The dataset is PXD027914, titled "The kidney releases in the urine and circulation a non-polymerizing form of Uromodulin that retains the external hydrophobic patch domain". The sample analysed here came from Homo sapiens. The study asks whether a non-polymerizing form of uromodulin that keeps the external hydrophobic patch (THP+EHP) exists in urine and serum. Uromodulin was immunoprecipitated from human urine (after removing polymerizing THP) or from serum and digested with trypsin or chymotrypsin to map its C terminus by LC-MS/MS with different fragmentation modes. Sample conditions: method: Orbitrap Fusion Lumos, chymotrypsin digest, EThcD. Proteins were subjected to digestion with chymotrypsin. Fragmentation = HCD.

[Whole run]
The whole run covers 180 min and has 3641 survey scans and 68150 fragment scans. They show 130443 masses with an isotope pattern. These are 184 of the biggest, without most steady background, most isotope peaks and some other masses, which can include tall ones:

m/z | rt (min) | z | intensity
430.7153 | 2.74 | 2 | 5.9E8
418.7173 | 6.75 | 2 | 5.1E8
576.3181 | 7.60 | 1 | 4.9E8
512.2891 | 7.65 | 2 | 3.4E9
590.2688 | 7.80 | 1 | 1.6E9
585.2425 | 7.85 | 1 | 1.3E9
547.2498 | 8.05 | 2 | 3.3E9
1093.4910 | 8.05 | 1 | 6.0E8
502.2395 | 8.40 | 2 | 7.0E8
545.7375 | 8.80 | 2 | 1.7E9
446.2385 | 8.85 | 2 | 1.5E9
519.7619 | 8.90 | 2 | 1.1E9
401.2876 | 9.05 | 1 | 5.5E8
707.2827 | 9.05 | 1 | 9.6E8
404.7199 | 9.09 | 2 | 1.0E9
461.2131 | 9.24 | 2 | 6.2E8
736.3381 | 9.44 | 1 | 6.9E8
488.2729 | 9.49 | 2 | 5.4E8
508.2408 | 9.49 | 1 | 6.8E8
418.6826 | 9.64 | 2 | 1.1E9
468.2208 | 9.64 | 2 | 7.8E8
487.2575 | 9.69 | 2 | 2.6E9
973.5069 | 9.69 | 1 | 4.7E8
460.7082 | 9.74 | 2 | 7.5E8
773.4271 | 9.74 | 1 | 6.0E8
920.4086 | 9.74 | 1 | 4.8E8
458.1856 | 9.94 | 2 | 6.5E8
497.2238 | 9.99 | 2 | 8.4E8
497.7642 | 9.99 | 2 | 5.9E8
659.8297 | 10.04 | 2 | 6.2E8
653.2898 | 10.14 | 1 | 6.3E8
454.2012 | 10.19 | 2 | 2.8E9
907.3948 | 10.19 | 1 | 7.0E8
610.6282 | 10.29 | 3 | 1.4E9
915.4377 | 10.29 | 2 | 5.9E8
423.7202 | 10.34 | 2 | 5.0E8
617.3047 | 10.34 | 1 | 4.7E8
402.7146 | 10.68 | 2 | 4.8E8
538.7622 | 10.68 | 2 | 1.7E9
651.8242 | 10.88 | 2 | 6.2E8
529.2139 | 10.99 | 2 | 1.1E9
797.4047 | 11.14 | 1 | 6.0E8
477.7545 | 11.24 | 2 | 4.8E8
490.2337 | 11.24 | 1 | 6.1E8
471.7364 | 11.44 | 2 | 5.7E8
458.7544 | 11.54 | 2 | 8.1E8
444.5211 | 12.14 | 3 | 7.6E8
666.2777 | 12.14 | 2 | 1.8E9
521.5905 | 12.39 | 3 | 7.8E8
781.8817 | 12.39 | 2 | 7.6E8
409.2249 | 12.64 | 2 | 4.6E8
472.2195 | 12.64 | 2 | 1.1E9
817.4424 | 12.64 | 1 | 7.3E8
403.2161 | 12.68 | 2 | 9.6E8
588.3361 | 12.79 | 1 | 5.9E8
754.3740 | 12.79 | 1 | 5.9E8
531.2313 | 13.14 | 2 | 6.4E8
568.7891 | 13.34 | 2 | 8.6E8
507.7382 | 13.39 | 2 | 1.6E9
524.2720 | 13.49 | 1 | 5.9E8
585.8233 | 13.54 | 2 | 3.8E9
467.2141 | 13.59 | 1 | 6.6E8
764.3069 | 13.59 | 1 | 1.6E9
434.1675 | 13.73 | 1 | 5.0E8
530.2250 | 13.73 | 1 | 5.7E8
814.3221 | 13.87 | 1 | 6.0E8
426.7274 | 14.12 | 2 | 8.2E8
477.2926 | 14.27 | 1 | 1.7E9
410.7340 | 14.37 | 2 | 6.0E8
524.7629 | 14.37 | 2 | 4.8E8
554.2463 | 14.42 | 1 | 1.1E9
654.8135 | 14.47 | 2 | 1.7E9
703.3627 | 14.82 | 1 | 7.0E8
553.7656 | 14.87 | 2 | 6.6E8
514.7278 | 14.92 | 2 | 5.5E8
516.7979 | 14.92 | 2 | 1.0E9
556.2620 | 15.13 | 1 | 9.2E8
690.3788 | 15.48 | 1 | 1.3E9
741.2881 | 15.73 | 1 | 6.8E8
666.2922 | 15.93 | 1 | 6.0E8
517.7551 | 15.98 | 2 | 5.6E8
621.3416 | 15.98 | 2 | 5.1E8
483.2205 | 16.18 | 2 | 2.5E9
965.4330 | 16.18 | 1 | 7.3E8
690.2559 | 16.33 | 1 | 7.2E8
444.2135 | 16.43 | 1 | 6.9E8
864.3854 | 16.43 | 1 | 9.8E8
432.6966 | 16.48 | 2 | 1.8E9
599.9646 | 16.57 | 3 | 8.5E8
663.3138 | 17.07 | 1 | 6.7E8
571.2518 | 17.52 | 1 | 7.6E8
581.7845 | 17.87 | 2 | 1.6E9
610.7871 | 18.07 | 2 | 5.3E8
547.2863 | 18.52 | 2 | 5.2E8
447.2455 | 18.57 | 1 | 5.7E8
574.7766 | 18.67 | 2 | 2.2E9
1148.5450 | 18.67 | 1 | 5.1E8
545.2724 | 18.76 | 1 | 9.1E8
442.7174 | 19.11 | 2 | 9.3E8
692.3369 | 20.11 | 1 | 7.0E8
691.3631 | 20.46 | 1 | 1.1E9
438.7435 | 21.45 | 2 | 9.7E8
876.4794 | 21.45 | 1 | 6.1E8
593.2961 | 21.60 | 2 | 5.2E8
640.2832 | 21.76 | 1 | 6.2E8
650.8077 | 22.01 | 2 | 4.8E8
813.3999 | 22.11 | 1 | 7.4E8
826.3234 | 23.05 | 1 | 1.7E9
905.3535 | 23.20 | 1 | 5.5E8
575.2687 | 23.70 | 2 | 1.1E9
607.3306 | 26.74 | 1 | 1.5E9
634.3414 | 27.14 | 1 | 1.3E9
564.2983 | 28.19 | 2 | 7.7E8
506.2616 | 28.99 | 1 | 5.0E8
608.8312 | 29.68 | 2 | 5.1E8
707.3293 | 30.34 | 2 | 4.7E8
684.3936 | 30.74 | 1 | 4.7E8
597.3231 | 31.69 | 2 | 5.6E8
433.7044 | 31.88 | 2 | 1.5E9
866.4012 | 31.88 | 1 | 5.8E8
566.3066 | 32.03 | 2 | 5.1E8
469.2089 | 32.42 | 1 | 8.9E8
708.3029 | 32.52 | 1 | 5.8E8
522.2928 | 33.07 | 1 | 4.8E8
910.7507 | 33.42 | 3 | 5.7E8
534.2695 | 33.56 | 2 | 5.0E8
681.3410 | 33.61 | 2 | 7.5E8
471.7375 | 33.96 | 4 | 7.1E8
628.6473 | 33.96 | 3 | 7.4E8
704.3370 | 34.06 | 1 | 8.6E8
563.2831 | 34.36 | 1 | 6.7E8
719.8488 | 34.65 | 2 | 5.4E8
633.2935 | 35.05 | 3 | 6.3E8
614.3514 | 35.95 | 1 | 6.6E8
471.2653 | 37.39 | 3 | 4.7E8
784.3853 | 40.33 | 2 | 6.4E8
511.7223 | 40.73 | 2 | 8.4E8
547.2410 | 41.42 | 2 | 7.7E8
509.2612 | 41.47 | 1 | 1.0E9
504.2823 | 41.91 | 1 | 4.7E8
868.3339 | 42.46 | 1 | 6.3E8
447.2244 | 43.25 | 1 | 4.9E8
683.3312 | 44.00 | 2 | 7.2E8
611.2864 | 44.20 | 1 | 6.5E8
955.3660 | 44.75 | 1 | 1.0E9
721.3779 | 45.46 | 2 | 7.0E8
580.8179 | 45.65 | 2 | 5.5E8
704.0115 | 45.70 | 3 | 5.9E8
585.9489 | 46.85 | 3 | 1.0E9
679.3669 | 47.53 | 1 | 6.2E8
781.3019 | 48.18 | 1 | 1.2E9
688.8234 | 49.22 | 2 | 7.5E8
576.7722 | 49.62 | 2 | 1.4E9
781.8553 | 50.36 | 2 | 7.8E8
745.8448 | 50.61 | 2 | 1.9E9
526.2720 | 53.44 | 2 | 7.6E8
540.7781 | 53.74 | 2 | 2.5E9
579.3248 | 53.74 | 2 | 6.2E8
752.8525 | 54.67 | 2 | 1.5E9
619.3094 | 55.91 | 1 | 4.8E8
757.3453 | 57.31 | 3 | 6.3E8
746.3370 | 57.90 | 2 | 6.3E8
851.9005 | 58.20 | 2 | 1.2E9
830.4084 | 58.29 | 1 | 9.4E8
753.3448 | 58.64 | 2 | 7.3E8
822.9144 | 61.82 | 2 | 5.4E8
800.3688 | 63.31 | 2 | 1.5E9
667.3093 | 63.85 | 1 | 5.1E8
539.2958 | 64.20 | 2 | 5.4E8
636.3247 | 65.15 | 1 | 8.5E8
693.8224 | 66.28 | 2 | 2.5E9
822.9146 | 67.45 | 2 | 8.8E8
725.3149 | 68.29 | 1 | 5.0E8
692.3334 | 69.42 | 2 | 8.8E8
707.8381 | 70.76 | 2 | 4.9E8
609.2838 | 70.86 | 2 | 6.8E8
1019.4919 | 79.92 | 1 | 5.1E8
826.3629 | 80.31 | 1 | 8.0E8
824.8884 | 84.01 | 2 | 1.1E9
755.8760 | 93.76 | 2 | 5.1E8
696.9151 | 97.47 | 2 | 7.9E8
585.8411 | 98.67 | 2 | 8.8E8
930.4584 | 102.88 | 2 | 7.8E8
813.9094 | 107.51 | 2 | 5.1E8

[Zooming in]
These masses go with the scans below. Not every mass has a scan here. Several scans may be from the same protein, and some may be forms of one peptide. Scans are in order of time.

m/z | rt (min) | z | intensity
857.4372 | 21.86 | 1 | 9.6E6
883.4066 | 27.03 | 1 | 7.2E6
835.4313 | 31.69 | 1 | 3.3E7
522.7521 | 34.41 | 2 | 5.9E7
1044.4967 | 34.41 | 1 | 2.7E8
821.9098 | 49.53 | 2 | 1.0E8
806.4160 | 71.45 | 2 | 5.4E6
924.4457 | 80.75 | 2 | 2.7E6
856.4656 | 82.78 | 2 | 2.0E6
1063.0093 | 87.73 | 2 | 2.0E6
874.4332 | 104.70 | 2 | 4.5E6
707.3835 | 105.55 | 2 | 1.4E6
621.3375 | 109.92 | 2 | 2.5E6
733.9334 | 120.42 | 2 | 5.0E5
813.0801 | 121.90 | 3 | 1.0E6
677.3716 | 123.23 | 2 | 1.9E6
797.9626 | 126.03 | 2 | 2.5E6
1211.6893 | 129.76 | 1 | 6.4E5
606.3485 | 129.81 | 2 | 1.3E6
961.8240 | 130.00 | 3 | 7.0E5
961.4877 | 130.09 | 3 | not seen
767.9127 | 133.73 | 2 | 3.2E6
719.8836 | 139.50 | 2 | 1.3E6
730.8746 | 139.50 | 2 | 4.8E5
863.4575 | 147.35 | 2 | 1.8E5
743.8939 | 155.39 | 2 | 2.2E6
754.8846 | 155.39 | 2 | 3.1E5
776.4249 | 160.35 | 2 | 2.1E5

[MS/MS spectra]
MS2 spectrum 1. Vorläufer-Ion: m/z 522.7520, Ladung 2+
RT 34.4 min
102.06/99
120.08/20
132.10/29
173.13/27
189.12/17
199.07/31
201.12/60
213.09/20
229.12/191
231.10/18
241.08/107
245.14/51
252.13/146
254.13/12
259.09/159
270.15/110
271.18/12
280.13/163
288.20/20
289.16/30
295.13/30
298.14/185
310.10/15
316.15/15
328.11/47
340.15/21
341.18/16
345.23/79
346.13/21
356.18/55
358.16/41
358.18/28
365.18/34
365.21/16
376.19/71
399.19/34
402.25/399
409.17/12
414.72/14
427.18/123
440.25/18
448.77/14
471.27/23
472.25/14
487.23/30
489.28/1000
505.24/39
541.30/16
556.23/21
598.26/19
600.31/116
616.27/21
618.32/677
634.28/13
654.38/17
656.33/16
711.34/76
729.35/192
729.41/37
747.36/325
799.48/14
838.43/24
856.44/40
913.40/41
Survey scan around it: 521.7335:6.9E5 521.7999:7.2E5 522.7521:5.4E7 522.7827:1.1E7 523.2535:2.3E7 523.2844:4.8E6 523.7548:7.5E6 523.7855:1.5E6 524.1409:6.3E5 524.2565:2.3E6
Best match: [Gln->pyro-Glu]-QSVEESGGRL, 99%
Annotation: 102.06 imm E | 132.10 y(1) | 199.07 b(2) | 201.12 int. VE-CO | 229.12 int. VE | 231.10 int. EE-CO | 241.08 int. EE-H2O | 245.14 y(5)^2+ | 259.09 int. EE | 270.15 a(3) | 271.18 y(2)-NH3 | 280.13 b(3)-H2O | 288.20 y(2) | 298.14 b(3) | 316.15 int. SVE | 328.11 int. EES-H2O | 340.15 int. VEE-H2O | 345.23 y(3) | 346.13 int. EES | 358.16 int. VEE | 358.18 int. SGGR | 365.18 y(7)-H2O^2+ | 399.19 a(4) | 402.25 y(4) | 409.17 b(4)-H2O | 414.72 y(8)-H2O^2+ | 427.18 b(4) | 471.27 y(5)-H2O | 472.25 y(5)-NH3 | 489.28 y(5) | 556.23 b(5) | 600.31 y(6)-H2O | 618.32 y(6) | 729.35 y(7)-H2O | 747.36 y(7) | 913.40 b(9)

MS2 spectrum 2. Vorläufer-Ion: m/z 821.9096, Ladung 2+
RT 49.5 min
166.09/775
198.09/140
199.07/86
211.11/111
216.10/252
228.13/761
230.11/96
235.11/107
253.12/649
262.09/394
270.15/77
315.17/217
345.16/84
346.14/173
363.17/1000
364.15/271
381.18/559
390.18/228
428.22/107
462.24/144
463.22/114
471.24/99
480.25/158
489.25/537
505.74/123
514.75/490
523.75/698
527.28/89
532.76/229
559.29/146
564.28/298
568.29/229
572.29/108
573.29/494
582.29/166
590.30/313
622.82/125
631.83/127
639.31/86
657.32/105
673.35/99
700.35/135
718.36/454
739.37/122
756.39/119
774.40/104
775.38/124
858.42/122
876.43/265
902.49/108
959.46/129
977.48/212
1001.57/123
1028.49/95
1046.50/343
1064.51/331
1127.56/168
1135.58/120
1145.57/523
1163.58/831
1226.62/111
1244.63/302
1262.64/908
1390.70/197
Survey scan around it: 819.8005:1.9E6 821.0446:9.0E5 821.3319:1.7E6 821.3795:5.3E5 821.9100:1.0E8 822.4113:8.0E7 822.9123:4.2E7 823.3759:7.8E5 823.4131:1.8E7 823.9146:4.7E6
Best match: TC[Carbamidomethyl]KVTQGTTSVVQSF, 99%
Annotation: 166.09 y(1) | 198.09 int. QS-H2O | 216.10 int. QS | 228.13 int. VQ | 230.11 int. TQ | 235.11 y(2)-H2O | 253.12 y(2) | 262.09 b(2) | 315.17 int. VQS | 363.17 y(3)-H2O | 364.15 y(3)-NH3 | 381.18 y(3) | 390.18 b(3) | 462.24 y(4)-H2O | 463.22 y(4)-NH3 | 471.24 b(4)-H2O | 480.25 y(4) | 489.25 b(4) | 523.75 b(10)-H2O^2+ | 532.76 b(10)^2+ | 572.29 b(5)-H2O | 573.29 b(11)-H2O^2+ | 582.29 b(11)^2+ | 590.30 b(5) | 622.82 b(12)-H2O^2+ | 631.83 b(12)^2+ | 700.35 b(6)-H2O | 718.36 b(6) | 739.37 b(14)^2+ | 775.38 b(7) | 858.42 b(8)-H2O | 876.43 b(8) | 959.46 b(9)-H2O | 977.48 b(9) | 1046.50 b(10)-H2O | 1064.51 b(10) | 1135.58 a(11) | 1145.57 b(11)-H2O | 1163.58 b(11) | 1244.63 b(12)-H2O | 1262.64 b(12) | 1390.70 b(13)

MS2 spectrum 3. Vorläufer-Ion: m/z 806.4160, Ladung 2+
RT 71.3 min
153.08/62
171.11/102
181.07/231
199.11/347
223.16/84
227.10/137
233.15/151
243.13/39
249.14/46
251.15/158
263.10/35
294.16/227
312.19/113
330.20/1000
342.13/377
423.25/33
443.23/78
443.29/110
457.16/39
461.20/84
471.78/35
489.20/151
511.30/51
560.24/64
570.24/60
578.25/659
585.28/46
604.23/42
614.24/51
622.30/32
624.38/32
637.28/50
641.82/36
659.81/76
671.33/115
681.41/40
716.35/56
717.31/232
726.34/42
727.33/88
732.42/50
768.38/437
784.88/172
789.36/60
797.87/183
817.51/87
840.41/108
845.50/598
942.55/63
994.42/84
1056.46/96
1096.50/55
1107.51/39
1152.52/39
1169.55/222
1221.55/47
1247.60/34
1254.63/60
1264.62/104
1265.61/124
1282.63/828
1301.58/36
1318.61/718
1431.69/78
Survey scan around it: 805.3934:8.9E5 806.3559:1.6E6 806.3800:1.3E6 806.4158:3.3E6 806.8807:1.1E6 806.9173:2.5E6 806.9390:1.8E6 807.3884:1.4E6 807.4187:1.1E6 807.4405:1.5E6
Best match: GKQEPGENSEILPTL, 90%
From: Glutathione peroxidase 3 (GPX3, P22352)
Annotation: 233.15 y(2) | 312.19 y(3)-H2O | 330.20 y(3) | 443.23 b(4) | 443.29 y(4) | 585.28 b(11)^2+ | 614.24 int. PGENSE | 641.82 b(12)^2+ | 726.34 b(7) | 1056.46 b(10) | 1152.52 b(11)-NH3 | 1169.55 b(11) | 1254.63 a(12) | 1264.62 b(12)-H2O | 1265.61 b(12)-NH3 | 1282.63 b(12)

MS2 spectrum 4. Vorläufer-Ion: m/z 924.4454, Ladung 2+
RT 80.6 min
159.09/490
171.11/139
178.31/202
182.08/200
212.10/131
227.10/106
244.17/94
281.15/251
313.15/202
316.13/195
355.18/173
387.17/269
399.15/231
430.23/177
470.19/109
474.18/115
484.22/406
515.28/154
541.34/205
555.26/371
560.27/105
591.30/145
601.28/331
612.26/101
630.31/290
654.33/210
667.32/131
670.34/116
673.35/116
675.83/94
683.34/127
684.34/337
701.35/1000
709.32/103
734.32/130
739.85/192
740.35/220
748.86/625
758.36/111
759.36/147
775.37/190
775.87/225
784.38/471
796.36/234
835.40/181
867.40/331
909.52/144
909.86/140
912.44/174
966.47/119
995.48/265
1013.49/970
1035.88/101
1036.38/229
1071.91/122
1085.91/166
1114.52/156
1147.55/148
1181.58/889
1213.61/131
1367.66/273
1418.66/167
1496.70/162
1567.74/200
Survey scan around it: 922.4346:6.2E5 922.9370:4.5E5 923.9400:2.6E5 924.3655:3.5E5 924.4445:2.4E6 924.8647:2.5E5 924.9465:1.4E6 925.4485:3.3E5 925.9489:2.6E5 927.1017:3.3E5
Best match: KVTDADAPNTPAWEAVY, 99%
From: Cadherin-1 (CDH1, P12830)
Annotation: 159.09 imm W | 171.11 int. AV | 182.08 y(1) | 212.10 int. PN | 281.15 y(2) | 313.15 int. PNT | 316.13 int. WE | 355.18 int. PAW | 387.17 int. AWE | 484.22 int. PAWE | 515.28 b(5) | 555.26 int. PAWEA | 591.30 b(12)^2+ | 630.31 b(6) | 654.33 int. PAWEAV | 667.32 int. PNTPAW | 673.35 a(7) | 675.83 b(13)-NH3^2+ | 683.34 b(7)-H2O | 684.34 b(13)^2+ | 701.35 b(7) | 739.85 b(14)-H2O^2+ | 740.35 b(14)-NH3^2+ | 748.86 b(14)^2+ | 775.37 b(15)-H2O^2+ | 775.87 b(15)-NH3^2+ | 784.38 b(15)^2+ | 835.40 y(7) | 912.44 b(9) | 995.48 b(10)-H2O | 1013.49 b(10) | 1147.55 y(10) | 1181.58 b(12) | 1367.66 b(13) | 1496.70 b(14) | 1567.74 b(15)

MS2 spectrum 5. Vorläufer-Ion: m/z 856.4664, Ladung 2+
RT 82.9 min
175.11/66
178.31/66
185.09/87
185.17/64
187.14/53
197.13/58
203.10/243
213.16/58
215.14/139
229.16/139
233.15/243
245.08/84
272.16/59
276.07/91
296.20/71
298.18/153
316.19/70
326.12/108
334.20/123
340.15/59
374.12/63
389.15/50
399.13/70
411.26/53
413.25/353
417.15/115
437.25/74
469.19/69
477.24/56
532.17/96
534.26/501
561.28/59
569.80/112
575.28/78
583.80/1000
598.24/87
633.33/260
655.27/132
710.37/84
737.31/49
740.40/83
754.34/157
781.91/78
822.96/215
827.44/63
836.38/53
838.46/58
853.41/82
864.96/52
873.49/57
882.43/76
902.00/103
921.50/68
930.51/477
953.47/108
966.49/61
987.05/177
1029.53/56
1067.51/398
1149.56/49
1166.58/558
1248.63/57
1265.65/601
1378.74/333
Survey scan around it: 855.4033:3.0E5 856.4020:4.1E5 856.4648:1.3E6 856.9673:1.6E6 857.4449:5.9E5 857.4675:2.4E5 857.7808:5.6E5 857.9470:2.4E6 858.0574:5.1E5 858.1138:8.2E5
Best match: KGQVPENEANVVITTL, 99%
From: Cadherin-1 (CDH1, P12830)
Annotation: 175.11 int. TT-CO | 185.09 int. TT-H2O | 185.17 int. VI-CO | 197.13 int. VP | 203.10 int. TT | 213.16 int. VI | 215.14 y(2)-H2O | 233.15 y(2) | 316.19 y(3)-H2O | 334.20 y(3) | 413.25 b(4) | 477.24 b(9)^2+ | 534.26 b(10)^2+ | 575.28 b(11)-NH3^2+ | 583.80 b(11)^2+ | 633.33 b(12)^2+ | 655.27 int. PENEAN | 740.40 b(14)^2+ | 781.91 b(15)-H2O^2+ | 882.43 b(8) | 953.47 b(9) | 1067.51 b(10) | 1149.56 b(11)-NH3 | 1166.58 b(11) | 1248.63 b(12)-NH3 | 1265.65 b(12) | 1378.74 b(13)

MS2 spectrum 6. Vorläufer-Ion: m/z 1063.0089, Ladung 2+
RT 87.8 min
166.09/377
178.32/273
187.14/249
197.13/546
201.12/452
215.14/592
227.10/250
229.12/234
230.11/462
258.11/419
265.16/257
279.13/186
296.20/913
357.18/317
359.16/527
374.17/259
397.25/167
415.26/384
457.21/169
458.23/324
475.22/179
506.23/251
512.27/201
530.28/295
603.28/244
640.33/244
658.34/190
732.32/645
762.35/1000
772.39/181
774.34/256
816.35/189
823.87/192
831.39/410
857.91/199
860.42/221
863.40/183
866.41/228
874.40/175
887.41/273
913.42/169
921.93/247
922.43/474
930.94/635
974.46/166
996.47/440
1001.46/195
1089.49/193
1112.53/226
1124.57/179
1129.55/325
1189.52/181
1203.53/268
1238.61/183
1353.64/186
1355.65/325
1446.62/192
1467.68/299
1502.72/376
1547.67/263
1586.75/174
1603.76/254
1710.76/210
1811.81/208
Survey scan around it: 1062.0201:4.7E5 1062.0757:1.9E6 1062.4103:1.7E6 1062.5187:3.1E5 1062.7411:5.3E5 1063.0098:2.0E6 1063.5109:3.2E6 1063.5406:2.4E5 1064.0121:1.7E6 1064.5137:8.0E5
Best match: ITVTDQNDNKPEFTQEVF, 99%
From: Cadherin-1 (CDH1, P12830)
Annotation: 166.09 y(1) | 187.14 a(2) | 197.13 b(2)-H2O | 201.12 int. TV | 215.14 b(2) | 227.10 int. PE | 229.12 int. EV | 230.11 int. TQ | 258.11 int. QE | 265.16 y(2) | 296.20 b(3)-H2O | 357.18 int. QEV | 359.16 int. TQE | 374.17 int. PEF | 397.25 b(4)-H2O | 415.26 b(4) | 458.23 int. TQEV | 475.22 int. PEFT | 506.23 int. EFTQ | 512.27 b(5)-H2O | 530.28 b(5) | 603.28 int. PEFTQ | 640.33 b(6)-H2O | 658.34 b(6) | 732.32 int. PEFTQE | 772.39 b(7) | 857.91 b(15)-NH3^2+ | 866.41 b(15)^2+ | 887.41 b(8) | 921.93 b(16)-H2O^2+ | 922.43 b(16)-NH3^2+ | 930.94 b(16)^2+ | 996.47 y(8) | 1001.46 b(9) | 1112.53 b(10)-NH3 | 1124.57 y(9) | 1129.55 b(10) | 1238.61 y(10) | 1353.64 y(11) | 1355.65 b(12) | 1467.68 y(12) | 1502.72 b(13) | 1586.75 b(14)-NH3 | 1603.76 b(14) | 1710.76 y(14) | 1811.81 y(15)

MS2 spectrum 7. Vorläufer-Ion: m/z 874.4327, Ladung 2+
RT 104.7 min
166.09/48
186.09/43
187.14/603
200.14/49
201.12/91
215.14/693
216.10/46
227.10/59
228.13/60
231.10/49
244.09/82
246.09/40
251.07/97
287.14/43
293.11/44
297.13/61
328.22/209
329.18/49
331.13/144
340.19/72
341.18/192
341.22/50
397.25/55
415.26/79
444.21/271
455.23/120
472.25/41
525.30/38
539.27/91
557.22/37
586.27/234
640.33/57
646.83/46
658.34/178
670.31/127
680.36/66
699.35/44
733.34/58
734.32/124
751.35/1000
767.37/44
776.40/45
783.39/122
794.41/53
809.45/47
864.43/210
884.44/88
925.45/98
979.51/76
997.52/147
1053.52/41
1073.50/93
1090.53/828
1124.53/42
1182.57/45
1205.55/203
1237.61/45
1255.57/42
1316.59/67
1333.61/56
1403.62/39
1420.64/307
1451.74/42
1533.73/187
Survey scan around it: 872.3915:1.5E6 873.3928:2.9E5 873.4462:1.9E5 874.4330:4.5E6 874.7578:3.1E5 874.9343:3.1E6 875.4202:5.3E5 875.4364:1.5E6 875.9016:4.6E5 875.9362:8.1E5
Best match: TILSQDPELPDKNMF, 99%
From: Cadherin-1 (CDH1, P12830)
Annotation: 166.09 y(1) | 187.14 a(2) | 201.12 int. LS | 215.14 b(2) | 216.10 int. SQ | 227.10 int. PE | 244.09 int. QD | 246.09 int. NM | 297.13 y(2) | 328.22 b(3) | 329.18 int. LSQ | 331.13 int. SQD | 340.19 int. PEL | 341.18 int. PDK | 397.25 b(4)-H2O | 415.26 b(4) | 444.21 int. LSQD | 455.23 int. PDKN | 525.30 b(5)-H2O | 539.27 y(4) | 586.27 int. PDKNM | 640.33 b(6)-H2O | 658.34 b(6) | 680.36 int. PELPDK | 733.34 y(6)-H2O | 734.32 y(6)-NH3 | 751.35 y(6) | 767.37 y(13)^2+ | 864.43 y(7) | 884.44 b(8) | 979.51 b(9)-H2O | 997.52 b(9) | 1073.50 y(9)-NH3 | 1090.53 y(9) | 1205.55 y(10) | 1316.59 y(11)-NH3 | 1333.61 y(11) | 1403.62 y(12)-NH3 | 1420.64 y(12) | 1451.74 b(13) | 1533.73 y(13)

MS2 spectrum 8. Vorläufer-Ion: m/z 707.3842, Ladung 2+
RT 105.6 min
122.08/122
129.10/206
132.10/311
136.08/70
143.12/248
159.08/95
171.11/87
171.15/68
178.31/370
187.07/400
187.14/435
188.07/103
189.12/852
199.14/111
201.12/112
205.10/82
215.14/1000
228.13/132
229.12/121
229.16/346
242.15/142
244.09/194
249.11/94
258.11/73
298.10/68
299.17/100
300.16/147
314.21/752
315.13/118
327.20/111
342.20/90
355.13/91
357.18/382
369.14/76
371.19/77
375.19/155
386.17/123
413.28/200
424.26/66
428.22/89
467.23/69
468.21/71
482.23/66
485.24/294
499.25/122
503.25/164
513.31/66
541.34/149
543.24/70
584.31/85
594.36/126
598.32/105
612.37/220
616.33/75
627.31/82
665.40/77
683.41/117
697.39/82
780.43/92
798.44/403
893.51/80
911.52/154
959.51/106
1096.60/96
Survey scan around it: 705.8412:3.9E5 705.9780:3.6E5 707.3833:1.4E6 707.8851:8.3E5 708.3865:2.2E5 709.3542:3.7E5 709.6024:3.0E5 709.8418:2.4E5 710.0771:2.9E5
Best match: TLVVQAADLQGEGL, 99%
From: Cadherin-1 (CDH1, P12830)
Annotation: 132.10 y(1) | 159.08 int. AD-CO | 171.11 y(2)-H2O | 171.15 int. VV-CO | 187.07 int. AD | 187.14 a(2) | 189.12 y(2) | 199.14 int. VV | 201.12 int. DL-CO | 215.14 b(2) | 228.13 int. VQ | 229.12 int. DL | 242.15 int. LQ | 244.09 int. GEG | 258.11 int. AAD | 299.17 int. VQA | 300.16 y(3)-H2O | 314.21 b(3) | 315.13 int. QGE | 327.20 int. VVQ | 357.18 y(4)-H2O | 371.19 int. AADL | 375.19 y(4) | 386.17 int. QAAD | 413.28 b(4) | 428.22 int. ADLQ | 485.24 y(5)-H2O | 503.25 y(5) | 541.34 b(5) | 594.36 b(6)-H2O | 598.32 y(6)-H2O | 612.37 b(6) | 616.33 y(6) | 665.40 b(7)-H2O | 683.41 b(7) | 780.43 b(8)-H2O | 798.44 b(8) | 893.51 b(9)-H2O | 911.52 b(9) | 1096.60 b(11)

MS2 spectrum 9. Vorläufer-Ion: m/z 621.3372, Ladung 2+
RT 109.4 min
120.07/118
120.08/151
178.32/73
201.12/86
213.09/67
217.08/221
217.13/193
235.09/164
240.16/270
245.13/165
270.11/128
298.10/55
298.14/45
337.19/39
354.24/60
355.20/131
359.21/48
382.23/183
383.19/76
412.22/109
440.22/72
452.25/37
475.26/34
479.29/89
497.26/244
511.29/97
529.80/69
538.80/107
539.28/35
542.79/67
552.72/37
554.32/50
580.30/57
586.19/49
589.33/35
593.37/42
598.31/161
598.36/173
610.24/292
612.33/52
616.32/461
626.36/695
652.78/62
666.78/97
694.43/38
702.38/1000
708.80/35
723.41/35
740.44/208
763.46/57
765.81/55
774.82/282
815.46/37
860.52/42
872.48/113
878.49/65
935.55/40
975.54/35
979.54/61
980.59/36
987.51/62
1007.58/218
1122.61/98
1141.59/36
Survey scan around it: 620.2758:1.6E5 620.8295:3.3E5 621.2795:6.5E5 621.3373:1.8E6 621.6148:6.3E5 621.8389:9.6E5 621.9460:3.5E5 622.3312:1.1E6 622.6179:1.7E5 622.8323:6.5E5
Best match: VGPDGIPIMRW at M+1, 90%
From: Glutathione peroxidase 3 (GPX3, P22352)
Annotation: 511.29 a(6) | 539.28 b(6) | 542.79 y(9)^2+ | 702.38 y(5) | 815.46 y(6) | 872.48 y(7) | 987.51 y(8) | 1141.59 y(10)

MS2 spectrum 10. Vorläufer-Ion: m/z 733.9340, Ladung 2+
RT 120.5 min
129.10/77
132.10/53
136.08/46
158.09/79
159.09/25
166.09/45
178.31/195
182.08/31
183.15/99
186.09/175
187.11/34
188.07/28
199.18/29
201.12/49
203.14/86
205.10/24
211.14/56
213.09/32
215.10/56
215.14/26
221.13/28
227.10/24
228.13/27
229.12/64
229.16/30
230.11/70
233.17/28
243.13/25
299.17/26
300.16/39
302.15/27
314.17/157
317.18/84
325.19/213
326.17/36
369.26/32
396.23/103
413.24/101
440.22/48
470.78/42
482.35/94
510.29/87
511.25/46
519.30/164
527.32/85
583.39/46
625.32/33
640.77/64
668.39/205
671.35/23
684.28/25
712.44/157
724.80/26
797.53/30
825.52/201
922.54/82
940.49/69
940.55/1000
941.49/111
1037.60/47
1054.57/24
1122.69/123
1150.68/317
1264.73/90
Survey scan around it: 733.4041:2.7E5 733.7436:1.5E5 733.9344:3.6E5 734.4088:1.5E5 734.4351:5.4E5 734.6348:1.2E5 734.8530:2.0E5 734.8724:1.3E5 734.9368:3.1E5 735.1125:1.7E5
Best match: RVIITEIDPINAL, 99%
From: Adenosylhomocysteinase (AHCY, P23526)
Annotation: 132.10 y(1) | 158.09 int. NA-CO | 183.15 int. PI-CO | 186.09 int. NA | 201.12 int. ID-CO | 203.14 y(2) | 211.14 int. PI | 213.09 int. DP | 215.14 int. IT | 228.13 int. IN | 229.12 int. ID | 243.13 int. EI | 299.17 y(3)-H2O | 300.16 y(3)-NH3 | 317.18 y(3) | 325.19 int. PIN | 326.17 int. IDP | 369.26 b(3) | 396.23 int. PINA | 413.24 y(4)-NH3 | 440.22 int. DPIN | 470.78 b(8)^2+ | 482.35 b(4) | 510.29 y(5)-NH3 | 519.30 b(9)^2+ | 527.32 y(5) | 583.39 b(5) | 625.32 y(6)-NH3 | 668.39 b(12)^2+ | 712.44 b(6) | 797.53 a(7) | 825.52 b(7) | 922.54 b(8)-H2O | 940.55 b(8) | 1037.60 b(9) | 1122.69 a(10) | 1150.68 b(10) | 1264.73 b(11)

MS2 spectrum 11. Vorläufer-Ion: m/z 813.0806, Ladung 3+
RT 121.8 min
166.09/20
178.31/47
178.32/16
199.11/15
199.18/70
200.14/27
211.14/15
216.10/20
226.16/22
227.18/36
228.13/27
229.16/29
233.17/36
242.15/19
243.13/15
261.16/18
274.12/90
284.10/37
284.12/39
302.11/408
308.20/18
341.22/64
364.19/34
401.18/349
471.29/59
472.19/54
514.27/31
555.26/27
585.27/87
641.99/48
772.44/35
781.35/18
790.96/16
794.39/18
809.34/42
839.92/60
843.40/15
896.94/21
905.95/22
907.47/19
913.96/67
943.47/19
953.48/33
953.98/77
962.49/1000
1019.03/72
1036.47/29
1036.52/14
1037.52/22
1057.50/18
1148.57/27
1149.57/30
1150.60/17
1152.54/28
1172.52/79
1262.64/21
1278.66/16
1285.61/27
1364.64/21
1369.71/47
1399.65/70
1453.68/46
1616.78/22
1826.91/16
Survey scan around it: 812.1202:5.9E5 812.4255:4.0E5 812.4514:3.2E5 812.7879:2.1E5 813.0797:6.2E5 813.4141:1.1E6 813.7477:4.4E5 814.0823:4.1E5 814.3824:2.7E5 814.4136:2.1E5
Best match: DWVIPPISC[Carbamidomethyl]PENEKGPFPKNL, 90%
From: Cadherin-1 (CDH1, P12830)
Annotation: 211.14 int. IP | 226.16 int. PK | 228.13 y(2)-H2O | 274.12 a(2) | 284.10 b(2)-H2O | 302.11 b(2) | 308.20 int. IPP | 401.18 b(3) | 471.29 y(4) | 514.27 b(4) | 555.26 int. PPISC[Carbamidomethyl] | 772.44 y(7) | 913.96 y(16)^2+ | 953.48 y(17)-H2O^2+ | 953.98 y(17)-NH3^2+ | 962.49 y(17)^2+ | 1019.03 y(18)^2+ | 1369.71 y(12) | 1616.78 y(14) | 1826.91 y(16)

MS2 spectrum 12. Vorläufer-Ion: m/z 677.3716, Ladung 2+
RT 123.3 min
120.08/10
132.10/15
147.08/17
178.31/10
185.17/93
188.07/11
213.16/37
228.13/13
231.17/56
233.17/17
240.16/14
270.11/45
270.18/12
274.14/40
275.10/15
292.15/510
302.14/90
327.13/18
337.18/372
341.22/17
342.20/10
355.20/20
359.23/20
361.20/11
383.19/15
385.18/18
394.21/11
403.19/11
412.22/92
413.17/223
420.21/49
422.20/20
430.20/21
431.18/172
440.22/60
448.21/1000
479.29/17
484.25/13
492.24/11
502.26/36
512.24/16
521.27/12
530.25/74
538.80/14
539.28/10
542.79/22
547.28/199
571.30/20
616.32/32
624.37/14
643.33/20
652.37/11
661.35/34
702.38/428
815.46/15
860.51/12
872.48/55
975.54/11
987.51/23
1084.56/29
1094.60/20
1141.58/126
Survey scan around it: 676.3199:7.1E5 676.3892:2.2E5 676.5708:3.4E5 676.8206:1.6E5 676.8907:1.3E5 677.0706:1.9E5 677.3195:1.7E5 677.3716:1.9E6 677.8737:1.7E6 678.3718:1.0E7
Best match: LVGPDGIPIMRW, 99%
From: Glutathione peroxidase 3 (GPX3, P22352)
Annotation: 185.17 a(2) | 213.16 b(2) | 270.11 int. GPD | 270.18 b(3) | 327.13 int. GPDG | 361.20 y(2) | 383.19 int. PDGI | 492.24 y(3) | 521.27 b(6)-H2O | 539.28 b(6) | 542.79 y(9)^2+ | 571.30 y(10)^2+ | 624.37 a(7) | 652.37 b(7) | 702.38 y(5) | 815.46 y(6) | 872.48 y(7) | 975.54 b(10)-H2O | 987.51 y(8) | 1084.56 y(9) | 1141.58 y(10)

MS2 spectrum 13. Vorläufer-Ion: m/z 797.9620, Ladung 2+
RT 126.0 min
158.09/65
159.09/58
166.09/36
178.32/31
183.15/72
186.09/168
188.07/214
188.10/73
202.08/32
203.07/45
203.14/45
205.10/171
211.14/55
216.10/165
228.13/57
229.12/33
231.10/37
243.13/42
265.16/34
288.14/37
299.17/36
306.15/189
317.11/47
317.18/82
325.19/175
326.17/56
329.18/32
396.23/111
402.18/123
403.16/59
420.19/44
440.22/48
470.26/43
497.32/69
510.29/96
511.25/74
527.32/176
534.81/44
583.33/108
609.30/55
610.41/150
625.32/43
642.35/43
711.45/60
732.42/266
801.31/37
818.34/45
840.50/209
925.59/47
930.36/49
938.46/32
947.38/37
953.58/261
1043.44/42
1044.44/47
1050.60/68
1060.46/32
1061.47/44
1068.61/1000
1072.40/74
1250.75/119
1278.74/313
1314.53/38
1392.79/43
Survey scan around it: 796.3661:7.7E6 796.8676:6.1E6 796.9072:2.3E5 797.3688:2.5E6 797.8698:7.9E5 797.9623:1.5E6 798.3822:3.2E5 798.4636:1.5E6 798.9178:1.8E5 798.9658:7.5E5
Compared with scan 10, the neutral mass is about 128.06 Da heavier. Shared peaks include that scan's y(2), y(3) and y(5). Moved by the same mass: that scan's b(3) to 497.32 (b(5) here), b(4) to 610.41 (b(6) here), b(5) to 711.45 (b(7) here), b(6) to 840.50 (b(8) here), b(7) to 953.58 (b(9) here).
Best match: GARVIITEIDPINAL, 99%
From: Adenosylhomocysteinase (AHCY, P23526)
Annotation: 158.09 int. NA-CO | 183.15 int. PI-CO | 186.09 int. NA | 203.14 y(2) | 211.14 int. PI | 228.13 int. IN | 229.12 int. ID | 231.10 int. TE | 243.13 int. EI | 299.17 y(3)-H2O | 317.18 y(3) | 325.19 int. PIN | 326.17 int. IDP | 396.23 int. PINA | 440.22 int. DPIN | 497.32 b(5) | 510.29 y(5)-NH3 | 527.32 y(5) | 534.81 b(10)^2+ | 583.33 b(11)^2+ | 610.41 b(6) | 625.32 y(6)-NH3 | 642.35 y(6) | 711.45 b(7) | 732.42 b(14)^2+ | 840.50 b(8) | 925.59 a(9) | 953.58 b(9) | 1050.60 b(10)-H2O | 1068.61 b(10) | 1250.75 a(12) | 1278.74 b(12) | 1392.79 b(13)

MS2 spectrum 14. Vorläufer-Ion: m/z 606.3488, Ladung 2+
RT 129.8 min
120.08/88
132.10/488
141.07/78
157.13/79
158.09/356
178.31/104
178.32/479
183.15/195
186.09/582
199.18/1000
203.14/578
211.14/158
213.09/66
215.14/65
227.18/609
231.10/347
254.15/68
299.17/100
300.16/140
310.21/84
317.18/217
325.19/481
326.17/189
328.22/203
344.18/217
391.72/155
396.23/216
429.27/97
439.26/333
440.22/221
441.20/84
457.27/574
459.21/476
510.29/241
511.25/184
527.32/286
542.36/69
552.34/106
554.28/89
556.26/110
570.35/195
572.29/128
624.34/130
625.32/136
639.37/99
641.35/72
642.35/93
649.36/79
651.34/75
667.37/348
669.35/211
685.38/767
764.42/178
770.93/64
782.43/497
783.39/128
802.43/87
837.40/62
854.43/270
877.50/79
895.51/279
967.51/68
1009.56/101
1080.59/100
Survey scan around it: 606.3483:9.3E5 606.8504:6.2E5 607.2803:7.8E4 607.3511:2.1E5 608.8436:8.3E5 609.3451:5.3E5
Compared with scan 10, this peptide measures about 255.17 Da lighter. Shared peaks include scan 10's y(1), y(2), y(3) and y(5). Moved by the same mass: scan 10's b(4) to 227.18 (b(2) here), b(5) to 328.22 (b(3) here), b(6) to 457.27 (b(4) here), b(7) to 570.35 (b(5) here), b(8) to 685.38 (b(6) here).
Best match: IITEIDPINAL, 99%
From: Adenosylhomocysteinase (AHCY, P23526)
Annotation: 132.10 y(1) | 158.09 int. NA-CO | 183.15 int. PI-CO | 186.09 int. NA | 199.18 a(2) | 203.14 y(2) | 211.14 int. PI | 213.09 int. DP | 215.14 int. IT | 227.18 b(2) | 231.10 int. TE | 299.17 y(3)-H2O | 300.16 y(3)-NH3 | 310.21 b(3)-H2O | 317.18 y(3) | 325.19 int. PIN | 326.17 int. IDP | 328.22 b(3) | 344.18 int. ITE | 396.23 int. PINA | 429.27 a(4) | 439.26 b(4)-H2O | 440.22 int. DPIN | 457.27 b(4) | 459.21 int. TEID | 510.29 y(5)-NH3 | 527.32 y(5) | 542.36 a(5) | 552.34 b(5)-H2O | 570.35 b(5) | 624.34 y(6)-H2O | 625.32 y(6)-NH3 | 642.35 y(6) | 667.37 b(6)-H2O | 685.38 b(6) | 764.42 b(7)-H2O | 782.43 b(7) | 877.50 b(8)-H2O | 895.51 b(8) | 967.51 y(9)-H2O | 1009.56 b(9) | 1080.59 b(10)

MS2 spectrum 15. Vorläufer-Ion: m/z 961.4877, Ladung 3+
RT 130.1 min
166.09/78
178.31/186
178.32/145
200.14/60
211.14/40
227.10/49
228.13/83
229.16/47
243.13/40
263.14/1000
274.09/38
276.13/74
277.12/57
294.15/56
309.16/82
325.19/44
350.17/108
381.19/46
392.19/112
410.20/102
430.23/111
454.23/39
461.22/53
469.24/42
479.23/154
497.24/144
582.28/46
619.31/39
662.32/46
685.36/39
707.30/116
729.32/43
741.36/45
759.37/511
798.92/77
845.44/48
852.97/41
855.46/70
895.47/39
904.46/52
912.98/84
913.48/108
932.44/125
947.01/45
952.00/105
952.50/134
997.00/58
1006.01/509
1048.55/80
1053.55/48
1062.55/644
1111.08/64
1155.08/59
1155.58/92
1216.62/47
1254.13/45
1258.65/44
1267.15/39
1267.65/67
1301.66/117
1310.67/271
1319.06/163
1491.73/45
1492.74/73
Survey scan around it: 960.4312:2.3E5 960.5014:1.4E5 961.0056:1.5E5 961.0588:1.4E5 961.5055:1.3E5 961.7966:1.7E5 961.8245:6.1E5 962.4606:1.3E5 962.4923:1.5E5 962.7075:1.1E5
Best match: FC[Carbamidomethyl]ERNPKPQVINIIDADLPPNTSPF, 99%
From: Cadherin-1 (CDH1, P12830)
Annotation: 166.09 y(1) | 200.14 int. QV-CO | 211.14 int. LP | 228.13 int. QV | 263.14 y(2) | 309.16 int. PPN | 325.19 int. PQV | 350.17 y(3) | 410.20 int. PPNT | 497.24 int. PPNTS | 662.32 y(6) | 685.36 b(11)^2+ | 707.30 b(5) | 741.36 y(7)-H2O | 759.37 y(7) | 798.92 b(13)^2+ | 855.46 b(14)^2+ | 904.46 b(15)-NH3^2+ | 912.98 b(15)^2+ | 913.48 b(15)^2+ M+1 | 932.44 b(7) | 997.00 b(17)-H2O^2+ | 1006.01 b(17)^2+ | 1053.55 b(18)-H2O^2+ | 1062.55 b(18)^2+ | 1111.08 b(19)^2+ | 1216.62 b(21)^2+ | 1258.65 b(22)-NH3^2+ | 1267.15 b(22)^2+ | 1267.65 b(22)^2+ M+1 | 1301.66 b(23)-H2O^2+ | 1310.67 b(23)^2+

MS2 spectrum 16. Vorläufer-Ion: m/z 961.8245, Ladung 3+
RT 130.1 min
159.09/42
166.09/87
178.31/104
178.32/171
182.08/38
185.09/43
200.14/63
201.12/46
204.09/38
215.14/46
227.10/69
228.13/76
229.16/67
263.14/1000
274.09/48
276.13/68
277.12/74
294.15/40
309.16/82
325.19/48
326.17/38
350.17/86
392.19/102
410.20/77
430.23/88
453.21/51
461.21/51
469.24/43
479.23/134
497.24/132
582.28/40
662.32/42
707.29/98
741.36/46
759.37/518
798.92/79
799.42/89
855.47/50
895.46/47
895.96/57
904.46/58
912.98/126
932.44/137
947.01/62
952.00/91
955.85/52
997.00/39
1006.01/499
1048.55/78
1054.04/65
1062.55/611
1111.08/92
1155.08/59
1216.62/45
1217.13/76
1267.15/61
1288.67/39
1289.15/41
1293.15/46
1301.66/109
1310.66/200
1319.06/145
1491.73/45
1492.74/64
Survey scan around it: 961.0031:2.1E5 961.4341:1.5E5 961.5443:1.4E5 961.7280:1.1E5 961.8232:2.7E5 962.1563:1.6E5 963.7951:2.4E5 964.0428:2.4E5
Best match: FC[Carbamidomethyl]ERNPKPQVINIIDADLPPNTSPF at M+1, 99%
From: Cadherin-1 (CDH1, P12830)
Annotation: 166.09 y(1) | 185.09 int. SP | 200.14 int. QV-CO | 228.13 int. QV | 263.14 y(2) | 309.16 int. PPN | 325.19 int. PQV | 326.17 int. DLP | 350.17 y(3) | 410.20 int. PPNT | 497.24 int. PPNTS | 662.32 y(6) | 707.29 b(5) | 741.36 y(7)-H2O | 759.37 y(7) | 798.92 b(13)^2+ | 799.42 b(13)^2+ M+1 | 855.47 b(14)^2+ | 904.46 b(15)-NH3^2+ | 912.98 b(15)^2+ | 932.44 b(7) | 997.00 b(17)-H2O^2+ | 1006.01 b(17)^2+ | 1054.04 b(18)-NH3^2+ | 1062.55 b(18)^2+ | 1111.08 b(19)^2+ | 1216.62 b(21)^2+ | 1217.13 b(21)^2+ M+1 | 1267.15 b(22)^2+ | 1301.66 b(23)-H2O^2+ | 1310.66 b(23)^2+

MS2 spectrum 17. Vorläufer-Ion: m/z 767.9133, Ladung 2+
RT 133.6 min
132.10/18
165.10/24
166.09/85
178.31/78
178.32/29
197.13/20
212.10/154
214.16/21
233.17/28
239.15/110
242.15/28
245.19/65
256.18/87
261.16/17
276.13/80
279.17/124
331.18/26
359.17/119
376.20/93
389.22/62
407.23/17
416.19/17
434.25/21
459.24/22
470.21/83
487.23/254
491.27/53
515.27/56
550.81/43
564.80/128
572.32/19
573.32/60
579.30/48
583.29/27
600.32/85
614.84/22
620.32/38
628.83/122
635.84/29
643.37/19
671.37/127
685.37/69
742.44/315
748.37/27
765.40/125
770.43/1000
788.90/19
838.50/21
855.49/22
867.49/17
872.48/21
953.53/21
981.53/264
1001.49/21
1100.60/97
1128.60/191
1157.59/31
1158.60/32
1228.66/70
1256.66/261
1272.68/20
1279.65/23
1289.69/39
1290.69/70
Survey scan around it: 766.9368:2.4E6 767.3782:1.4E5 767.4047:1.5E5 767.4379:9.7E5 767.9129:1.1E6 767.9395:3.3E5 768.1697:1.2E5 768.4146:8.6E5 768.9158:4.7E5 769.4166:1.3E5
Best match: VRPGGGFVPNFQLF, 99%
From: Glutathione peroxidase 3 (GPX3, P22352)
Annotation: 166.09 y(1) | 197.13 int. VP | 212.10 int. PN | 214.16 int. QL-CO | 239.15 b(2)-NH3 | 242.15 int. QL | 256.18 b(2) | 261.16 y(2)-H2O | 276.13 int. FQ | 279.17 y(2) | 359.17 int. PNF | 389.22 y(3)-H2O | 407.23 y(3) | 416.19 int. PGGGF | 434.25 b(9)^2+ | 487.23 int. PNFQ | 491.27 b(10)^2+ | 515.27 int. PGGGFV | 564.80 b(11)^2+ | 600.32 int. PNFQL | 620.32 b(12)-NH3^2+ | 628.83 b(12)^2+ | 643.37 a(7) | 671.37 b(7) | 685.37 b(13)^2+ | 742.44 a(8) | 748.37 y(6)-NH3 | 765.40 y(6) | 770.43 b(8) | 867.49 b(9) | 953.53 a(10) | 981.53 b(10) | 1100.60 a(11) | 1128.60 b(11) | 1228.66 a(12) | 1256.66 b(12) | 1279.65 y(12)

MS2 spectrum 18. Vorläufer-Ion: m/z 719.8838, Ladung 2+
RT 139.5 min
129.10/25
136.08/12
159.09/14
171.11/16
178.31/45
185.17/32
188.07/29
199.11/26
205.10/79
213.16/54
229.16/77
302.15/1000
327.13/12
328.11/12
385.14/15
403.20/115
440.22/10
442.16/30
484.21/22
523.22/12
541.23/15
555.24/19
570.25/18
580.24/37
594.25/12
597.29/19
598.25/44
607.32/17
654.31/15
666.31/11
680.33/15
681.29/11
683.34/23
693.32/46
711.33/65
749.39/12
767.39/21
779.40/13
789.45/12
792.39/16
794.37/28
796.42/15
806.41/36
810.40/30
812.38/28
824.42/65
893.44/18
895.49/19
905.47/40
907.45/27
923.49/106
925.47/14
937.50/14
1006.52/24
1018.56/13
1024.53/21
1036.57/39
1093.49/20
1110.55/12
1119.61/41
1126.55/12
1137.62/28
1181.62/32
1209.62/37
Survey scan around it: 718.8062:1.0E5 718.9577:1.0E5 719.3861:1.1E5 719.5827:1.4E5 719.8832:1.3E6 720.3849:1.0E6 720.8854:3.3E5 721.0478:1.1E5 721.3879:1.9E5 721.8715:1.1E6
Best match: VLIGGPDDGVITPW, 99%
From: Lysosomal thioesterase PPT2 (PPT2, Q9UMR5)
Annotation: 159.09 imm W | 171.11 int. IG | 185.17 a(2) | 199.11 int. TP | 205.10 y(1) | 213.16 b(2) | 302.15 y(2) | 327.13 int. GGPD | 328.11 int. PDD | 385.14 int. GPDD | 403.20 y(3) | 484.21 int. PDDGV | 597.29 int. PDDGVI | 749.39 b(8)-H2O | 767.39 b(8) | 796.42 a(9) | 806.41 b(9)-H2O | 824.42 b(9) | 895.49 a(10) | 905.47 b(10)-H2O | 923.49 b(10) | 1018.56 b(11)-H2O | 1036.57 b(11) | 1119.61 b(12)-H2O | 1137.62 b(12)

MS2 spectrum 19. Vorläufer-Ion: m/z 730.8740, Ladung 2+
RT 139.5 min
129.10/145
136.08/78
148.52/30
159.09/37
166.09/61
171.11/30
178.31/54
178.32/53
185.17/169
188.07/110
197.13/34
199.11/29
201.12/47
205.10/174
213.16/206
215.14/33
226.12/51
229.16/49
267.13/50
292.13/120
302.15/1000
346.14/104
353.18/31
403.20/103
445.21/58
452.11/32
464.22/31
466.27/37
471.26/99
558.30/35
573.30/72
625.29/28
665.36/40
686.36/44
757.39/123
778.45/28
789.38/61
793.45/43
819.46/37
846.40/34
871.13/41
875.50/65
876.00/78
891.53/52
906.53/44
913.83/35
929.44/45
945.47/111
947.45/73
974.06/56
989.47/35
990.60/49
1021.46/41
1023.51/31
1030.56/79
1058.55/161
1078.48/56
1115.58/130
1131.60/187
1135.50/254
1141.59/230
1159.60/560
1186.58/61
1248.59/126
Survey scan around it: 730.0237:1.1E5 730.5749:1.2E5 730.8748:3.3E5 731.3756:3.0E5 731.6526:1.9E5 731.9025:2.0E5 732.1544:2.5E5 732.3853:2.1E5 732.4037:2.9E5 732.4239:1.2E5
Relative to scan 18, this peptide measures about 21.98 Da heavier. Shared peaks include that scan's b(2), y(1), y(2) and y(3). Moved by the same mass: that scan's b(8) to 789.38, b(9) to 846.40, b(10) to 945.47, b(11) to 1058.55, b(12) to 1159.60.
Best match: VLIGGPDDGVITPW + a sodium ion in place of a proton (+21.982 Da) (site open), 90%
From: Lysosomal thioesterase PPT2 (PPT2, Q9UMR5)
Annotation: 159.09 imm W | 171.11 int. IG | 185.17 a(2) | 197.13 int. IT-H2O | 199.11 int. TP | 205.10 y(1) | 213.16 b(2) | 215.14 int. IT | 302.15 y(2) | 403.20 y(3) | 789.38 b(8) | 846.40 b(9) | 945.47 b(10) | 1021.46 y(9) | 1030.56 a(11) | 1058.55 b(11) | 1078.48 y(10) | 1131.60 a(12) | 1135.50 y(11) | 1141.59 b(12)-H2O | 1159.60 b(12) | 1248.59 y(12)

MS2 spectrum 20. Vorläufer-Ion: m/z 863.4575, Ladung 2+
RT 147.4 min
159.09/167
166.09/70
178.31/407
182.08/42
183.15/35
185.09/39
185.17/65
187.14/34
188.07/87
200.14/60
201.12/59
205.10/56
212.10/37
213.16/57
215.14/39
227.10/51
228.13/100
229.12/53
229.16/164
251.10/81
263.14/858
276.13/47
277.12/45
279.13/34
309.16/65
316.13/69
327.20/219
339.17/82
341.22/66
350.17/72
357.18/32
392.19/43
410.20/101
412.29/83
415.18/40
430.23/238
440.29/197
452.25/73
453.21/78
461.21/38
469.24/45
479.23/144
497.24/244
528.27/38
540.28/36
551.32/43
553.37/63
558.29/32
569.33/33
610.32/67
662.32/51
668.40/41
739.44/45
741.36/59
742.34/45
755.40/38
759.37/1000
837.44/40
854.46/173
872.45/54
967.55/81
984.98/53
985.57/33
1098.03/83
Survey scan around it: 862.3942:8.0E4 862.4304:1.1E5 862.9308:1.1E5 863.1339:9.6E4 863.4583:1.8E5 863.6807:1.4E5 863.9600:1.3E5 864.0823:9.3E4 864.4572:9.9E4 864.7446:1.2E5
Against scan 15, the neutral mass is about 1156.54 Da lighter. The peaks in common include that scan's y(1), y(2), y(3), y(6) and y(7).
Best match: VINIIDADLPPNTSPF, 99%
From: Cadherin-1 (CDH1, P12830)
Annotation: 166.09 y(1) | 185.09 int. SP | 185.17 a(2) | 200.14 int. IN-CO | 201.12 int. ID-CO | 212.10 int. PN | 213.16 b(2) | 228.13 int. IN | 229.12 int. ID | 263.14 y(2) | 309.16 int. PPN | 327.20 b(3) | 341.22 int. INI | 350.17 y(3) | 410.20 int. PPNT | 412.29 a(4) | 415.18 int. IDAD | 440.29 b(4) | 497.24 int. PPNTS | 553.37 b(5) | 662.32 y(6) | 668.40 b(6) | 739.44 b(7) | 741.36 y(7)-H2O | 742.34 y(7)-NH3 | 759.37 y(7) | 837.44 b(8)-NH3 | 854.46 b(8) | 872.45 y(8) | 967.55 b(9)

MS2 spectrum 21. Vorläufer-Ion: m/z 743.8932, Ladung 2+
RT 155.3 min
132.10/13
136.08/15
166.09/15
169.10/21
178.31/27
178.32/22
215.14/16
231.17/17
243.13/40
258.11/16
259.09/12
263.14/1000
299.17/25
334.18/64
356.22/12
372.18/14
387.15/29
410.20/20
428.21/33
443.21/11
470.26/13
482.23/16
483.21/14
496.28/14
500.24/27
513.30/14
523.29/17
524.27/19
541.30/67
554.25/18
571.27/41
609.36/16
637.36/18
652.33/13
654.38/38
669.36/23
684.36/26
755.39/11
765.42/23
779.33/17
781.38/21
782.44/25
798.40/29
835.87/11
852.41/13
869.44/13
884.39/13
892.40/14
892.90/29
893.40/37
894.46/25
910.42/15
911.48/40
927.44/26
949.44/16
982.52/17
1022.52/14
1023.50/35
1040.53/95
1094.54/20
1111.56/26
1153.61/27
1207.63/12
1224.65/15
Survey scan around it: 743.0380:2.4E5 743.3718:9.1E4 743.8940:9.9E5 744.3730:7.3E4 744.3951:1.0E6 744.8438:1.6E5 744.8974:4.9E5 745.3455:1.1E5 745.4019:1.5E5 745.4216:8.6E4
Best match: IELNALQEELAPF, 99%
From: Glutathione peroxidase 3 (GPX3, P22352)
Annotation: 166.09 y(1) | 169.10 int. AP | 215.14 a(2) | 243.13 b(2) | 258.11 int. QE | 259.09 int. EE | 263.14 y(2) | 299.17 int. LNA | 334.18 y(3) | 356.22 b(3) | 372.18 int. EEL | 387.15 int. QEE | 428.21 int. ELNA | 443.21 int. EELA | 470.26 b(4) | 500.24 int. LQEE | 513.30 a(5) | 523.29 b(5)-H2O | 524.27 b(5)-NH3 | 541.30 b(5) | 637.36 b(6)-NH3 | 654.38 b(6) | 765.42 b(7)-NH3 | 782.44 b(7) | 894.46 b(8)-NH3 | 911.48 b(8) | 1022.52 b(9)-H2O | 1023.50 b(9)-NH3 | 1040.53 b(9) | 1153.61 b(10) | 1207.63 b(11)-NH3 | 1224.65 b(11)

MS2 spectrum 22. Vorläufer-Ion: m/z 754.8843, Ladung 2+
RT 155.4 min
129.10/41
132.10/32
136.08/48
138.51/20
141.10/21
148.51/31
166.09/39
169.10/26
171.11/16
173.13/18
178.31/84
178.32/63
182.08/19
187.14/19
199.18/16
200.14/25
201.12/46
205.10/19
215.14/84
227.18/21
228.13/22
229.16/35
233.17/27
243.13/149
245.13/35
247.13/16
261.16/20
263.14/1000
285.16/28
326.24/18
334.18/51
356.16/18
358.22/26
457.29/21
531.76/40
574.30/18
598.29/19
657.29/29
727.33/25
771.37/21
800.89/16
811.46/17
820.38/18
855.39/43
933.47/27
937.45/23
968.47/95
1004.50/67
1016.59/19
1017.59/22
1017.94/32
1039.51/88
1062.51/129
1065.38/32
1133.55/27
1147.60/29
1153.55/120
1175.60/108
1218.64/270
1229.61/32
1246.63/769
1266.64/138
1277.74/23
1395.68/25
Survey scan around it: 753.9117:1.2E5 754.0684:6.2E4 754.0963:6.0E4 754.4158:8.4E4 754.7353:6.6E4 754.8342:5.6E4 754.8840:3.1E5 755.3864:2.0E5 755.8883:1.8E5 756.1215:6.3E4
Compared with scan 21, this peptide measures about 21.98 Da heavier. Recurring here: scan 21's b(2), y(1), y(2) and y(3). Shifted by that mass: that scan's b(9) to 1062.51, b(10) to 1175.60, b(11) to 1246.63.
Best match: IELNALQEELAPF + a sodium ion in place of a proton (+21.982 Da) (site open), 90%
From: Glutathione peroxidase 3 (GPX3, P22352)
Annotation: 141.10 int. AP-CO | 166.09 y(1) | 169.10 int. AP | 200.14 int. LN-CO | 215.14 a(2) | 228.13 int. LN | 243.13 b(2) | 263.14 y(2) | 334.18 y(3) | 598.29 y(5) | 727.33 y(6) | 855.39 y(7) | 968.47 y(8) | 1039.51 y(9) | 1062.51 b(9) | 1147.60 a(10) | 1153.55 y(10) | 1175.60 b(10) | 1218.64 a(11) | 1229.61 b(11)-NH3 | 1246.63 b(11) | 1266.64 y(11) | 1395.68 y(12)

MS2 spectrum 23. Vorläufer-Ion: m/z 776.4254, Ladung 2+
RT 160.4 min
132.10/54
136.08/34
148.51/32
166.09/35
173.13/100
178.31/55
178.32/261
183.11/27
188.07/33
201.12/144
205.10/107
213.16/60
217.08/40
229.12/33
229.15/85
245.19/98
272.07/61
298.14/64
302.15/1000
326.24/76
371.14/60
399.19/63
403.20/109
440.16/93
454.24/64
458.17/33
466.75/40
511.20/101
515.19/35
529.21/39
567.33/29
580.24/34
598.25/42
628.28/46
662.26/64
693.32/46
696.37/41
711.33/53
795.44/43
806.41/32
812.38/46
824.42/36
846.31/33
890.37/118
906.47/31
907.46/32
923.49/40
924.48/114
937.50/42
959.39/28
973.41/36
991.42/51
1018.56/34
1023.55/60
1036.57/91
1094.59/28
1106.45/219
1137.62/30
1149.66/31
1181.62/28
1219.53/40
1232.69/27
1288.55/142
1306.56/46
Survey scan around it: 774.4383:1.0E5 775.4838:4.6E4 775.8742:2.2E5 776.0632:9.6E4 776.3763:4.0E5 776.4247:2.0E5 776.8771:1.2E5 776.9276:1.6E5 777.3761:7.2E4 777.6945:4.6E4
Compared with scan 18, this peptide measures about 113.08 Da heavier. Shared peaks include that scan's y(1), y(2) and y(3). Moved by the same mass: scan 18's b(2) to 326.24 (b(3) here), b(9) to 937.50 (b(10) here), b(10) to 1036.57 (b(11) here), b(11) to 1149.66 (b(12) here).
Best match: LVLIGGPDDGVITPW, 99%
From: Lysosomal thioesterase PPT2 (PPT2, Q9UMR5)
Annotation: 205.10 y(1) | 213.16 b(2) | 302.15 y(2) | 326.24 b(3) | 403.20 y(3) | 937.50 b(10) | 1018.56 b(11)-H2O | 1036.57 b(11) | 1149.66 b(12) | 1232.69 b(13)-H2O

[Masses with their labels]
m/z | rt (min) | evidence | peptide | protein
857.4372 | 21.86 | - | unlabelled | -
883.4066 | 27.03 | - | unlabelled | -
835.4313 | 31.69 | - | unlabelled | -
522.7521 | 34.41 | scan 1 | [Gln->pyro-Glu]-QSVEESGGRL | -
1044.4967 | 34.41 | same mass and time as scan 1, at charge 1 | [Gln->pyro-Glu]-QSVEESGGRL | -
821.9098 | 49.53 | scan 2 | TC[Carbamidomethyl]KVTQGTTSVVQSF | -
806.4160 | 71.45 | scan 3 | GKQEPGENSEILPTL | GPX3
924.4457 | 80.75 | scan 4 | KVTDADAPNTPAWEAVY | CDH1
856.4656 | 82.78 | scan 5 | KGQVPENEANVVITTL | CDH1
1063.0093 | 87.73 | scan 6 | ITVTDQNDNKPEFTQEVF | CDH1
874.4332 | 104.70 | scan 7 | TILSQDPELPDKNMF | CDH1
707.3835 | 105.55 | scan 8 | TLVVQAADLQGEGL | CDH1
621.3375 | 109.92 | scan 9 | VGPDGIPIMRW at M+1 | GPX3
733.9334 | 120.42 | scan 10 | RVIITEIDPINAL | AHCY
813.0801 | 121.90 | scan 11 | DWVIPPISC[Carbamidomethyl]PENEKGPFPKNL | CDH1
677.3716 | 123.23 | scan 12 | LVGPDGIPIMRW | GPX3
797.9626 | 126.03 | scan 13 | GARVIITEIDPINAL | AHCY
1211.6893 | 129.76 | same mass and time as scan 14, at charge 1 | IITEIDPINAL | AHCY
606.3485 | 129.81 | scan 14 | IITEIDPINAL | AHCY
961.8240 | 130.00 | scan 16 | FC[Carbamidomethyl]ERNPKPQVINIIDADLPPNTSPF at M+1 | CDH1
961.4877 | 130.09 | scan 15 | FC[Carbamidomethyl]ERNPKPQVINIIDADLPPNTSPF | CDH1
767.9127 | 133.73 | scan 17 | VRPGGGFVPNFQLF | GPX3
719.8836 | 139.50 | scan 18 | VLIGGPDDGVITPW | PPT2
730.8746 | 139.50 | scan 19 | VLIGGPDDGVITPW with a sodium ion in place of a proton (+21.982 Da) (unlocalised) | PPT2
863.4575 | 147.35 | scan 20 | VINIIDADLPPNTSPF | CDH1
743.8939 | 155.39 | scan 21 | IELNALQEELAPF | GPX3
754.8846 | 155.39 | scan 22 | IELNALQEELAPF + a sodium ion in place of a proton (+21.982 Da) (site open) | GPX3
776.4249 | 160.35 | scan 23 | LVLIGGPDDGVITPW | PPT2

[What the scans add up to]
- Scans 3, 9, 12, 17, 21 and 22: 5 peptides of Glutathione peroxidase 3 (GPX3, P22352). These scans cover residues 80-92, 105-119, 122-135 and 187-198 of its 226 residues.
- Scans 4, 5, 6, 7, 8, 11, 15, 16 and 20: 8 peptides of Cadherin-1 (CDH1, P12830). These scans cover residues 155-175, 250-267, 303-317, 342-355, 381-413 and 602-626 of its 882 residues.
- Scans 10, 13 and 14: 3 peptides of Adenosylhomocysteinase (AHCY, P23526). These scans cover residues 236-250 of its 432 residues.
- Scans 18, 19 and 23: 2 peptides of Lysosomal thioesterase PPT2 (PPT2, Q9UMR5). These scans cover residues 220-234 of its 302 residues.